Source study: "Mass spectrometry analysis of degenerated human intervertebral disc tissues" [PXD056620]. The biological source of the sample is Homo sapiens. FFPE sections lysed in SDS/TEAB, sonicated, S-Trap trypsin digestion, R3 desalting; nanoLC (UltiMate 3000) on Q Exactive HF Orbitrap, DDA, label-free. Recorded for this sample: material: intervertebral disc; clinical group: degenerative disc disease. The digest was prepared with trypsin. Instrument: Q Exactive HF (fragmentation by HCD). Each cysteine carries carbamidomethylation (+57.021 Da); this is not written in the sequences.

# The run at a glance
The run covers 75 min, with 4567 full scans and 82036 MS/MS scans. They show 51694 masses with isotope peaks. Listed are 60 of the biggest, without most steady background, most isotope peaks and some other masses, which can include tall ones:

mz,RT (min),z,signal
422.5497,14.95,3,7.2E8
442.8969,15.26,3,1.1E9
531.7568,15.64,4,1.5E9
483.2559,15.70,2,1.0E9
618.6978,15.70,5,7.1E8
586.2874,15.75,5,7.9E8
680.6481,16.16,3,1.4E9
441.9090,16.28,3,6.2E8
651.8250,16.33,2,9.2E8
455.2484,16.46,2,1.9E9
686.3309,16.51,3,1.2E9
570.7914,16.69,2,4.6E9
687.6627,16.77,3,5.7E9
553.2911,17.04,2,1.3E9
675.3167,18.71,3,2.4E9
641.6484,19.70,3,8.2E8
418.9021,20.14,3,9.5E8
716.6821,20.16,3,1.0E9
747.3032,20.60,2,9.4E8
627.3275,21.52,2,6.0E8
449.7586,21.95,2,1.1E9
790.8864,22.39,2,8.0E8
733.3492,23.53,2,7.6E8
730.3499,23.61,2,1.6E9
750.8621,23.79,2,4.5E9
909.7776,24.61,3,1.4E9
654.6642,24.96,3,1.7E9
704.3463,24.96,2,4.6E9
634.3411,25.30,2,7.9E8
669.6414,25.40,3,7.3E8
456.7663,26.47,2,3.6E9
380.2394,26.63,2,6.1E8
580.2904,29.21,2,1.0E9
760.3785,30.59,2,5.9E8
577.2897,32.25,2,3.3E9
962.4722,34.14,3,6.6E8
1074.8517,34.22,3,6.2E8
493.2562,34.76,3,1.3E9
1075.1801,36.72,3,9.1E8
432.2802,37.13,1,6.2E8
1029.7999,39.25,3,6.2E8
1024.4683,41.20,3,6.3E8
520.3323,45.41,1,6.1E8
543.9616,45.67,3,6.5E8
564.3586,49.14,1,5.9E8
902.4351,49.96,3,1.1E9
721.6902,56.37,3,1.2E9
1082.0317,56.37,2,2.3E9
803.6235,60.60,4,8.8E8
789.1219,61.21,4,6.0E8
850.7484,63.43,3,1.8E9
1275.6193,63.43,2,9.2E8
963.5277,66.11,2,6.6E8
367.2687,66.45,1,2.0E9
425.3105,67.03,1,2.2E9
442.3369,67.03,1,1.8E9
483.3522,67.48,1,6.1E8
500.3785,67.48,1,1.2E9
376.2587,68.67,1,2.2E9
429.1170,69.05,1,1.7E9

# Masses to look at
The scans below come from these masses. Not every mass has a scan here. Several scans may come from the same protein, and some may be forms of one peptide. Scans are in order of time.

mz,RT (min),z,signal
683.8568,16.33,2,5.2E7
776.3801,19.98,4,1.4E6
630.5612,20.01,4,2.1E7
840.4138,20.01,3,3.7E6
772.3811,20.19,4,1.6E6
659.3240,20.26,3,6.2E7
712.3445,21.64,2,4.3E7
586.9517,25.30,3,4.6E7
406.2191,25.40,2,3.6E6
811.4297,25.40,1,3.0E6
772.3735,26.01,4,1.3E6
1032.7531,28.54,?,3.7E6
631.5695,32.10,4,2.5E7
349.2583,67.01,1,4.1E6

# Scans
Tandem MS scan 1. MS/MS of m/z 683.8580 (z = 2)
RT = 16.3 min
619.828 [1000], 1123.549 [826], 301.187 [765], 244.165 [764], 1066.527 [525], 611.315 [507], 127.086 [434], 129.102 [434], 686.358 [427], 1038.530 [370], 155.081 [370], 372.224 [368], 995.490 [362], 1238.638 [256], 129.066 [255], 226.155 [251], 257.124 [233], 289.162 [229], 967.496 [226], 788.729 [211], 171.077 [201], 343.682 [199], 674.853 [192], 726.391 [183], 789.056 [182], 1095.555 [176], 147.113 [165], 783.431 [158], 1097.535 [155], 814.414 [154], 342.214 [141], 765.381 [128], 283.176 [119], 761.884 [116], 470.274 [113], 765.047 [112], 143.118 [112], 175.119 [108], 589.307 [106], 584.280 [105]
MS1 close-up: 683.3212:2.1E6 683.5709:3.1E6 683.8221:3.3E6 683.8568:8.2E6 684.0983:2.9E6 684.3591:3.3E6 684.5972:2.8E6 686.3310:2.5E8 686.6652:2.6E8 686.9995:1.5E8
Annotation: int. GP-CO (127.086), b2 (129.066), y1-H2O (129.102), y1 (147.113), int. GP (155.081), int. P(ox)G (171.077), y2-H2O (226.155), y2 (244.165), y3-H2O (283.176), y3 (301.187), y4 (372.224), y10^2 (470.274), b6 (584.280), y13-NH3^2 (611.315), y13^2 (619.828), precursor-H2O^2 (674.853), y9 (783.431), a11 (967.496), b11 (995.490), a12 (1038.530), b12 (1066.527), a13 (1095.555), b13 (1123.549), y13 (1238.638)
Candidate peptides: {"GAP(ox)GERGPSGLAGPK": "fair"}
From: Collagen alpha-1(II) chain (COL2A1, P02458), if the peptide is right

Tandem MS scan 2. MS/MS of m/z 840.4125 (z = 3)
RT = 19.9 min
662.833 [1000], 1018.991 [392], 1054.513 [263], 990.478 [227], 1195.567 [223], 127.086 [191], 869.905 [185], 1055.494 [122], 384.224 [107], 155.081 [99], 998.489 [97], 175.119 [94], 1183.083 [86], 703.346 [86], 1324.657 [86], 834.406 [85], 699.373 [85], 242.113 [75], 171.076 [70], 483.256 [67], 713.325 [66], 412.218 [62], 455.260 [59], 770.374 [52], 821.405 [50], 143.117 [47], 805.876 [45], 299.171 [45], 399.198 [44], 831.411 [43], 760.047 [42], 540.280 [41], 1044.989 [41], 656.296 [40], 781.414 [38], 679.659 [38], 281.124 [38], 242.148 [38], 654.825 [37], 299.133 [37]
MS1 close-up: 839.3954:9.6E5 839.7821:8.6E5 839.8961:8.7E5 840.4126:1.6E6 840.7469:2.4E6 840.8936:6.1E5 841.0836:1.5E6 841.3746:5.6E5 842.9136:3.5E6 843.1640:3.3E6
Annotation: a2 (127.086), b2 (155.081), int. GP(ox) (171.076), y1 (175.119), b3 (242.113), int. P(ox)K (242.148), b4-H2O (281.124), b4 (299.133), int. GP(ox)K (299.171), a5 (384.224), y4-NH3 (399.198), b5 (412.218), a6 (455.260), b6 (483.256), b7 (540.280), y13^2 (662.833), y7 (699.373), y24^3 (760.047), b9 (781.414), y16^2 (805.876), b10-NH3 (821.405), precursor-H2O^3 (834.406), y18^2 (869.905), y20^2 (990.478), y10 (998.489), y21^2 (1018.991), y22^2 (1054.513), y25^2 (1183.083), b14 (1195.567), y13 (1324.657)
Candidate peptides: {"GPSGLAGP(ox)KGANGDP(ox)GRP(ox)GEP(ox)GLP(ox)GAR": "fair"}
From: Collagen alpha-1(II) chain (COL2A1, P02458), if the peptide is right

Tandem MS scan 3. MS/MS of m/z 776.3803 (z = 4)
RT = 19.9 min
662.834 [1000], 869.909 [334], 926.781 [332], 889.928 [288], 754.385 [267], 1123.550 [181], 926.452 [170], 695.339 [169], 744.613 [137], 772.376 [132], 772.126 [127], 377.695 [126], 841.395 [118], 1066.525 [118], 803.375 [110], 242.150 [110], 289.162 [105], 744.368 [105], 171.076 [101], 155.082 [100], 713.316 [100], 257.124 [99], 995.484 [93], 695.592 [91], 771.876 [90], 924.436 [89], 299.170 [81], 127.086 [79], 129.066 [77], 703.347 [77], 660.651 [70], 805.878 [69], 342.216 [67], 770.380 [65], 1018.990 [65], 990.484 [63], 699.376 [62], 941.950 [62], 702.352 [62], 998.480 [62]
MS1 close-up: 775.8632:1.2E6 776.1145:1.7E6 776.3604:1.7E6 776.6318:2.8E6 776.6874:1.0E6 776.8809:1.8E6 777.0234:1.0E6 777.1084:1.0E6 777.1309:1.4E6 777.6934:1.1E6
Annotation: int. GP-CO (127.086), b2 (129.066), int. GP (155.082), int. P(ox)G (171.076), int. P(ox)K (242.150), int. GP(ox)K (299.170), y20^3 (660.651), y13^2 (662.834), y7 (699.376), b23^3 (702.352), y22^3 (703.347), y31^4 (744.368), y31^4 isotope (744.613), precursor-H2O^4 (771.876), precursor-NH3^4 (772.126), precursor-NH3^4 isotope (772.376), y16^2 (805.878), y17^2 (841.395), y18^2 (869.909), b20^2 (889.928), y20^2 (990.484), b11 (995.484), y10 (998.480), y21^2 (1018.990), b12 (1066.525), b13 (1123.550)
Candidate peptides: {"GAP(ox)GERGPSGLAGP(ox)KGANGDP(ox)GRP(ox)GEP(ox)GLP(ox)GAR": "speculative"}
From: Collagen alpha-1(II) chain (COL2A1, P02458), if the peptide is right

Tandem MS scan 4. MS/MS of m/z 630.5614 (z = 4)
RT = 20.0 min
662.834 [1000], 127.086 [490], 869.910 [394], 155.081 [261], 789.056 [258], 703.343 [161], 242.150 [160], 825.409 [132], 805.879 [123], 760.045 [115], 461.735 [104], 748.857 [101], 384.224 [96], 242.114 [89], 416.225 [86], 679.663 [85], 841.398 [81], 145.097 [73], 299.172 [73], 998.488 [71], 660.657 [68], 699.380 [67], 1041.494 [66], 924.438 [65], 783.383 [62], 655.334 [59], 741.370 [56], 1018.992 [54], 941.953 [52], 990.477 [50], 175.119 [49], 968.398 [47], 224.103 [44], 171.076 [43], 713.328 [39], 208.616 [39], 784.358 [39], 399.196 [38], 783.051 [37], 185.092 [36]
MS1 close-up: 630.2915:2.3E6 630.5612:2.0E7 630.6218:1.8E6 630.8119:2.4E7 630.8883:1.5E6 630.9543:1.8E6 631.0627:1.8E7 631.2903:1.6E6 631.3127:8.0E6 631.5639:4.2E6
Annotation: a2 (127.086), b2 (155.081), int. GP(ox) (171.076), y1 (175.119), int. PS (185.092), y4^2 (208.616), b3-H2O (224.103), b3 (242.114), int. P(ox)K (242.150), int. GP(ox)K (299.172), y4-NH3 (399.196), y4 (416.225), y20^3 (660.657), y13^2 (662.834), y21^3 (679.663), y7 (699.380), y22^3 (703.343), y15^2 (748.857), y24^3 (760.045), y25^3 (789.056), y16^2 (805.879), y17^2 (841.398), y18^2 (869.910), y20^2 (990.477), y10 (998.488), y21^2 (1018.992)
Candidate peptides: {"GPSGLAGP(ox)KGANGDP(ox)GRP(ox)GEP(ox)GLP(ox)GAR": "tentative"}
From: Collagen alpha-1(II) chain (COL2A1, P02458), if the peptide is right

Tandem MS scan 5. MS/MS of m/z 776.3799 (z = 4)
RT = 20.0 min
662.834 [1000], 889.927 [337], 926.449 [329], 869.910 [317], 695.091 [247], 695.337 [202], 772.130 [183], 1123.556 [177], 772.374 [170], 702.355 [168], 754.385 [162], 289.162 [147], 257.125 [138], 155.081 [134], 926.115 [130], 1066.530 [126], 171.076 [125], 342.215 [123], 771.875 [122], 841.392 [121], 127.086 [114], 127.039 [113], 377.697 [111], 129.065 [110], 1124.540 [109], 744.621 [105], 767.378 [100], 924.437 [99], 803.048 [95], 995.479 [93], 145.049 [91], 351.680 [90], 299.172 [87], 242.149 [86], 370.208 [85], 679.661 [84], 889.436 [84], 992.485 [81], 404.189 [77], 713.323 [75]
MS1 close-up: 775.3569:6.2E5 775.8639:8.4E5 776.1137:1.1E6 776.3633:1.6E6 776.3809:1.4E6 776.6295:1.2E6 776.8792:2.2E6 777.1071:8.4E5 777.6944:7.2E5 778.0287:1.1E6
Annotation: int. GP-CO (127.086), b2 (129.065), int. GP (155.081), int. P(ox)G (171.076), int. P(ox)K (242.149), int. GP(ox)K (299.172), int. AGP(ox)K (370.208), b9-H2O^2 (404.189), y13^2 (662.834), y21^3 (679.661), b23^3 (702.355), precursor-H2O^4 (771.875), precursor-NH3^4 (772.130), precursor-NH3^4 isotope (772.374), y17^2 (841.392), y18^2 (869.910), b20^2 (889.927), b11 (995.479), b12 (1066.530), b13 (1123.556)
Candidate peptides: {"GAP(ox)GERGPSGLAGP(ox)KGANGDP(ox)GRP(ox)GEP(ox)GLP(ox)GAR": "speculative"}
From: Collagen alpha-1(II) chain (COL2A1, P02458), if the peptide is right

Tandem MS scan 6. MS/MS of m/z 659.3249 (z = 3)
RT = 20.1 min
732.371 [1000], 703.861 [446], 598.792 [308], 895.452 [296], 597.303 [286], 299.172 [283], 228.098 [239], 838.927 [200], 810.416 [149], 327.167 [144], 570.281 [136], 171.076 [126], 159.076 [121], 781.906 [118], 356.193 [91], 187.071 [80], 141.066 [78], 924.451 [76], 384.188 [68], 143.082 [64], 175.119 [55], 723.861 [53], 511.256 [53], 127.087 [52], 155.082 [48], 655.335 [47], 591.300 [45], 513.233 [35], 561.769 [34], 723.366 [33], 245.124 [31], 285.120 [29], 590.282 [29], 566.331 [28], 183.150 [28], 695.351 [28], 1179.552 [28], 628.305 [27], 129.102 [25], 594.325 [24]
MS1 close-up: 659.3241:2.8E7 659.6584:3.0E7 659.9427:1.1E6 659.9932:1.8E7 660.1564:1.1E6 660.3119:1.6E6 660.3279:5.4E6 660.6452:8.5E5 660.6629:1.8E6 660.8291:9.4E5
Annotation: int. GP-CO (127.087), int. P(ox)G-CO (143.082), int. GP (155.082), a2 (159.076), int. P(ox)G (171.076), y1 (175.119), b2 (187.071), int. P(ox)GG (228.098), int. P(ox)GN (285.120), int. P(ox)GGV (327.167), int. P(ox)GGVG (384.188), b6 (513.233), y11-NH3^2 (561.769), y11^2 (570.281), y12-NH3^2 (590.282), y19^3 (597.303), y12^2 (598.792), y13^2 (655.335), y14^2 (703.861), y15-H2O^2 (723.366), y15-H2O^2 isotope (723.861), y15^2 (732.371), y16^2 (781.906), y17^2 (810.416), y18^2 (838.927), y19^2 (895.452), y12-NH3 (1179.552)
Candidate peptides: {"GEP(ox)GGVGPIGPP(ox)GERGAP(ox)GNR": "fair"}
From: Collagen alpha-1(II) chain (COL2A1, P02458), if the peptide is right

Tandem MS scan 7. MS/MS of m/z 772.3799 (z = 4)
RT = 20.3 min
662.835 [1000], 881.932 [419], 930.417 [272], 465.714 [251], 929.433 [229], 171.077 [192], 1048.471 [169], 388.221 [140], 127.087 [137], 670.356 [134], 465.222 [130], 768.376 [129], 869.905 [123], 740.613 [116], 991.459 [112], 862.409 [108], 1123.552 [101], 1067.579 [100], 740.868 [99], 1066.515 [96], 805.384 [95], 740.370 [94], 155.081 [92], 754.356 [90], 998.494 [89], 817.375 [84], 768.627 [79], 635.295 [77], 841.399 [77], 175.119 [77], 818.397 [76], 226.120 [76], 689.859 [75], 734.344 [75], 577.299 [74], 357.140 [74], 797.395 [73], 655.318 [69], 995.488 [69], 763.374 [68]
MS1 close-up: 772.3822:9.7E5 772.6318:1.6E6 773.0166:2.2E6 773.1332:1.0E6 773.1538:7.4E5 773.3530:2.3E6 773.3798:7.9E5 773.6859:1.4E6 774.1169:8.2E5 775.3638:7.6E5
Annotation: int. GP-CO (127.087), int. GP (155.081), int. P(ox)G (171.077), y1 (175.119), int. AGP (226.120), int. GEP(ox)G (357.140), y20^3 (655.318), y13^2 (662.835), y31^4 (740.370), y17^2 (841.399), y18^2 (869.905), b20^2 (881.932), b21-H2O^2 (929.433), b11 (995.488), y10 (998.494), b12 (1066.515), b13 (1123.552)
Candidate peptides: {"GAP(ox)GERGPSGLAGPKGANGDP(ox)GRP(ox)GEP(ox)GLP(ox)GAR": "speculative"}
From: Collagen alpha-1(II) chain (COL2A1, P02458), if the peptide is right

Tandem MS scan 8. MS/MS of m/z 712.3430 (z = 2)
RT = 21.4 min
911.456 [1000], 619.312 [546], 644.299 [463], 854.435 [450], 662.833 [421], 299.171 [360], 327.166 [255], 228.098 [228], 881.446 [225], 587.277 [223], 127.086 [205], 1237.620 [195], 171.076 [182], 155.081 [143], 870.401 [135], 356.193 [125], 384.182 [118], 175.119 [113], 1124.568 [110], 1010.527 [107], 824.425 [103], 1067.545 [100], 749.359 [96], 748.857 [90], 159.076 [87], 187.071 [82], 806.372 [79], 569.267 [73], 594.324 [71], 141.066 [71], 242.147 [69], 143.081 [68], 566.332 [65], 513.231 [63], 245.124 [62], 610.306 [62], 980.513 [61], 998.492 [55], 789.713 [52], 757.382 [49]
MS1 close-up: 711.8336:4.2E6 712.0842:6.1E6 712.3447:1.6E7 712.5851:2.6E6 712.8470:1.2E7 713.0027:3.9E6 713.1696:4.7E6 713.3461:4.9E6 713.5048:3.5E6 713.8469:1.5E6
Annotation: int. GP-CO (127.086), int. P(ox)G-CO (143.081), int. GP (155.081), a2 (159.076), int. P(ox)G (171.076), y1 (175.119), b2 (187.071), int. P(ox)GG (228.098), int. P(ox)GGV (327.166), b6 (513.231), y5-H2O (569.267), y5 (587.277), y13-H2O^2 (610.306), y13^2 (619.312), y6 (644.299), y7 (757.382), y8 (854.435), y9 (911.456), y10 (1010.527), y11 (1067.545), y12 (1124.568), y13 (1237.620)
Candidate peptides: {"GEP(ox)GGVGPIGP(ox)P(ox)GER": "fair"}
From: Collagen alpha-1(II) chain (COL2A1, P02458), if the peptide is right

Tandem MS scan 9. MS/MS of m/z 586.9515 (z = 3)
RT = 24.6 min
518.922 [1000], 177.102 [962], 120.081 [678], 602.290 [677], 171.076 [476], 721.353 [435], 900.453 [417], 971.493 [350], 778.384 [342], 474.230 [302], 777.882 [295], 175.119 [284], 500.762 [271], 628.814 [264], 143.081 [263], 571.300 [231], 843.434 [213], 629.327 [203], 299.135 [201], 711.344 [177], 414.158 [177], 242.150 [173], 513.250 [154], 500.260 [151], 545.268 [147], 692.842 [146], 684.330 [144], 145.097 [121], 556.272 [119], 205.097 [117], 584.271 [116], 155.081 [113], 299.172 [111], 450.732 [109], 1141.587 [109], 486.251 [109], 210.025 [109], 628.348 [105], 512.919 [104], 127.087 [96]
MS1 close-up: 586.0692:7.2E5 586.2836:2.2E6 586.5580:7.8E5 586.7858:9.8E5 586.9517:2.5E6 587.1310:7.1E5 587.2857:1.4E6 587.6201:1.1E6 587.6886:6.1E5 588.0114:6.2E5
Annotation: imm(F) (120.081), int. P(ox)G-CO (143.081), int. P(ox)G (171.076), y1 (175.119), a2 (177.102), b2 (205.097), int. P(ox)K (242.150), int. P(ox)GQ (299.135), int. GP(ox)K (299.172), y9^2 (450.732), y4 (474.230), y10^2 (486.251), y16^3 (518.922), y5 (545.268), y12^2 (571.300), y6-H2O (584.271), y6 (602.290), y13^2 (628.814), y14-NH3^2 (684.330), y14^2 (692.842), y15^2 (721.353), y16^2 (777.882), y16^2 isotope (778.384), y8 (843.434), y9 (900.453), y10 (971.493), y12 (1141.587)
Candidate peptides: {"GFP(ox)GQDGLAGP(ox)KGAP(ox)GER": "fair"}
From: Collagen alpha-1(II) chain (COL2A1, P02458), if the peptide is right

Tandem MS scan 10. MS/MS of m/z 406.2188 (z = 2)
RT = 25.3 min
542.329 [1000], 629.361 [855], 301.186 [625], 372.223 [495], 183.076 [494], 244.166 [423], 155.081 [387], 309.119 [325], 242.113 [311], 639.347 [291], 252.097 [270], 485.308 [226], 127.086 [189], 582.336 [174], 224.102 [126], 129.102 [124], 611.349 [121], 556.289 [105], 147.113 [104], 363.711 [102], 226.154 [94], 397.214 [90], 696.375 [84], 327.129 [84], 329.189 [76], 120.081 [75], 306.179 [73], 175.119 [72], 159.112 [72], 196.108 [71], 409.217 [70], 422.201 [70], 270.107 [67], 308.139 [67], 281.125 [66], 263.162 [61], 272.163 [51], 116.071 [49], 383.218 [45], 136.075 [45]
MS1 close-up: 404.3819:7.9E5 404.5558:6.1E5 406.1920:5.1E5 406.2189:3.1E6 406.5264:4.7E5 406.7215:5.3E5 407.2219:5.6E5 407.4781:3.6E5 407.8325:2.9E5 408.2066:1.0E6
Annotation: y1-H2O (129.102), y1 (147.113), a2 (155.081), b2 (183.076), y2-H2O (226.154), a3 (242.113), y2 (244.166), b3-H2O (252.097), b3 (270.107), y3 (301.186), y7-H2O^2 (306.179), b4-H2O (309.119), b4 (327.129), y8^2 (363.711), y4 (372.223), precursor-H2O^2 (397.214), b5-H2O (422.201), y5 (485.308), y6 (542.329), y7-H2O (611.349), y7 (629.361)
Candidate peptides: {"(fo)-GPSGLAGPK": "good"}
From: Collagen alpha-1(II) chain (COL2A1, P02458)

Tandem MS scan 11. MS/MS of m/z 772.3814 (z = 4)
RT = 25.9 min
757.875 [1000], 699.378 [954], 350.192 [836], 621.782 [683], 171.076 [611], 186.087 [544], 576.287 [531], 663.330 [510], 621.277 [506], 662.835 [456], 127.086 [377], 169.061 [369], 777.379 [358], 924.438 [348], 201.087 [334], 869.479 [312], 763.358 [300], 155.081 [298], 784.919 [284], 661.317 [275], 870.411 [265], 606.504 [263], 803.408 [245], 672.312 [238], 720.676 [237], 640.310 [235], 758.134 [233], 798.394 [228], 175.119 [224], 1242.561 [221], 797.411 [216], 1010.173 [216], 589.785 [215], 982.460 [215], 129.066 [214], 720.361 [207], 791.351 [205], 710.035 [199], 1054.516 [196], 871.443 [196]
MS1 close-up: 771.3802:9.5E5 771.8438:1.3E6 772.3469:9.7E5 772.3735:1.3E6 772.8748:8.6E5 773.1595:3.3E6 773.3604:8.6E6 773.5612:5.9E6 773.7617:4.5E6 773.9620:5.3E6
Annotation: -
Candidate peptides: unidentified

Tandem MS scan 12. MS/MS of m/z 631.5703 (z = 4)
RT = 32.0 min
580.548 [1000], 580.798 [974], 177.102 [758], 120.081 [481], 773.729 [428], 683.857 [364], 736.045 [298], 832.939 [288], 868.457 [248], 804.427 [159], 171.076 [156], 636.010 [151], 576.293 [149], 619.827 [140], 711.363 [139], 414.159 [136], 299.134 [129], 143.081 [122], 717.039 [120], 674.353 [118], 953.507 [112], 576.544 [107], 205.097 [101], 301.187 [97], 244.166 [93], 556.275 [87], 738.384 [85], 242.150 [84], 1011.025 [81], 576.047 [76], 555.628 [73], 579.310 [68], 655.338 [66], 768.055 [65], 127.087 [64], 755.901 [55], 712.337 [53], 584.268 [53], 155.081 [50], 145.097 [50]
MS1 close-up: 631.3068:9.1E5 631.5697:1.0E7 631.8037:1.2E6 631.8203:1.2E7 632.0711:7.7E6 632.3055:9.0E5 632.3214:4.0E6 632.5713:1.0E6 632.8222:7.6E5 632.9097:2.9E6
Annotation: imm(F) (120.081), int. GP-CO (127.087), int. P(ox)G-CO (143.081), int. GP (155.081), int. P(ox)G (171.076), a2 (177.102), b2 (205.097), int. P(ox)K (242.150), y2 (244.166), int. P(ox)GQ (299.134), y3 (301.187), int. P(ox)GQD (414.159), y18^3 (555.628), y19^3 (579.310), y25^4 (580.548), y25^4 isotope (580.798), int. P(ox)GQDGL (584.268), y13^2 (619.827), y21^3 (636.010), y22^3 (674.353), y15^2 (683.857), y23^3 (717.039), y24^3 (736.045), y25^3 (773.729), y17^2 (804.427), y18^2 (832.939), y19^2 (868.457), y21^2 (953.507), y22^2 (1011.025)
Candidate peptides: {"GFP(ox)GQDGLAGP(ox)KGAP(ox)GERGPSGLAGPK": "fair"}
From: Collagen alpha-1(II) chain (COL2A1, P02458), if the peptide is right

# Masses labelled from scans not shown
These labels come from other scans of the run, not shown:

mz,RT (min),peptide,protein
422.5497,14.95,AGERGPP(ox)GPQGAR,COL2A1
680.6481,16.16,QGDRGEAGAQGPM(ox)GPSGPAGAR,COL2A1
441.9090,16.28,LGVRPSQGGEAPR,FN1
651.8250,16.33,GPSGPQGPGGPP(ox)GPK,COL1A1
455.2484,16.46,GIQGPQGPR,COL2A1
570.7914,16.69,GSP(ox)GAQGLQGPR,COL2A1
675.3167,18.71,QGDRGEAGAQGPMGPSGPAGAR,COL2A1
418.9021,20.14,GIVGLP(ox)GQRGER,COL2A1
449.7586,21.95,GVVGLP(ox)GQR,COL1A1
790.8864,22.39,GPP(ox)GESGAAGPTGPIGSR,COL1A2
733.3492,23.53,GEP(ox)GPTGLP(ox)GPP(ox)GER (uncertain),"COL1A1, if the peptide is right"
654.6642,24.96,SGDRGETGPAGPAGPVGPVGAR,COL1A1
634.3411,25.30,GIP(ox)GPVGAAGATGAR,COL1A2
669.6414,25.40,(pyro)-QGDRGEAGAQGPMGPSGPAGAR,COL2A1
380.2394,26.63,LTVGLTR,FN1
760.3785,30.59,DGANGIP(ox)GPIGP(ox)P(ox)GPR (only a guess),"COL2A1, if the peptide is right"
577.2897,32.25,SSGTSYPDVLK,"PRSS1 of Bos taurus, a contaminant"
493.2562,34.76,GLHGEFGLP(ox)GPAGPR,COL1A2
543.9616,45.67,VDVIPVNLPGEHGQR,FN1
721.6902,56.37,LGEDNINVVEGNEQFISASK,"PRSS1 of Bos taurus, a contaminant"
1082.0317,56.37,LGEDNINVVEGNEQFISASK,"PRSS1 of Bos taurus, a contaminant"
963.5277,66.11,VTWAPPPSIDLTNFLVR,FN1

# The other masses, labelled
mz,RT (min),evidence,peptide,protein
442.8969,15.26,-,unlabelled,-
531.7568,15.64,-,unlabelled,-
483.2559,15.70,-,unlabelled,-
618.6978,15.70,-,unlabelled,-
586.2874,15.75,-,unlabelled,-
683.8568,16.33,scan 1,GAP(ox)GERGPSGLAGPK (uncertain),"COL2A1, if the peptide is right"
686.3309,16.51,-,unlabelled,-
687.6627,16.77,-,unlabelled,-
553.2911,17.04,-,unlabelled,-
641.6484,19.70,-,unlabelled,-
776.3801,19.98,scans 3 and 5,GAP(ox)GERGPSGLAGP(ox)KGANGDP(ox)GRP(ox)GEP(ox)GLP(ox)GAR (only a guess),"COL2A1, if the peptide is right"
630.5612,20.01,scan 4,GPSGLAGP(ox)KGANGDP(ox)GRP(ox)GEP(ox)GLP(ox)GAR (uncertain),"COL2A1, if the peptide is right"
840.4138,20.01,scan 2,GPSGLAGP(ox)KGANGDP(ox)GRP(ox)GEP(ox)GLP(ox)GAR (uncertain),"COL2A1, if the peptide is right"
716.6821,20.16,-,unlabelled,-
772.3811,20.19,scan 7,GAP(ox)GERGPSGLAGPKGANGDP(ox)GRP(ox)GEP(ox)GLP(ox)GAR (only a guess),"COL2A1, if the peptide is right"
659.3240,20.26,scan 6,GEP(ox)GGVGPIGPP(ox)GERGAP(ox)GNR (uncertain),"COL2A1, if the peptide is right"
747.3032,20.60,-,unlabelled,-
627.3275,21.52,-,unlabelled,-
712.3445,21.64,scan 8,GEP(ox)GGVGPIGP(ox)P(ox)GER (uncertain),"COL2A1, if the peptide is right"
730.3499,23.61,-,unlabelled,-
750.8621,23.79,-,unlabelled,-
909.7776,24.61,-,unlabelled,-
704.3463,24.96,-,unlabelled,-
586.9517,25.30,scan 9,GFP(ox)GQDGLAGP(ox)KGAP(ox)GER (uncertain),"COL2A1, if the peptide is right"
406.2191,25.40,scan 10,(fo)-GPSGLAGPK,COL2A1
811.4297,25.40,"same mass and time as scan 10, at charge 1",(fo)-GPSGLAGPK,COL2A1
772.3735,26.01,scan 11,unlabelled,-
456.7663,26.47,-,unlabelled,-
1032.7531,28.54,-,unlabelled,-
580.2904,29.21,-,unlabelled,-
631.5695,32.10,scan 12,GFP(ox)GQDGLAGP(ox)KGAP(ox)GERGPSGLAGPK (uncertain),"COL2A1, if the peptide is right"
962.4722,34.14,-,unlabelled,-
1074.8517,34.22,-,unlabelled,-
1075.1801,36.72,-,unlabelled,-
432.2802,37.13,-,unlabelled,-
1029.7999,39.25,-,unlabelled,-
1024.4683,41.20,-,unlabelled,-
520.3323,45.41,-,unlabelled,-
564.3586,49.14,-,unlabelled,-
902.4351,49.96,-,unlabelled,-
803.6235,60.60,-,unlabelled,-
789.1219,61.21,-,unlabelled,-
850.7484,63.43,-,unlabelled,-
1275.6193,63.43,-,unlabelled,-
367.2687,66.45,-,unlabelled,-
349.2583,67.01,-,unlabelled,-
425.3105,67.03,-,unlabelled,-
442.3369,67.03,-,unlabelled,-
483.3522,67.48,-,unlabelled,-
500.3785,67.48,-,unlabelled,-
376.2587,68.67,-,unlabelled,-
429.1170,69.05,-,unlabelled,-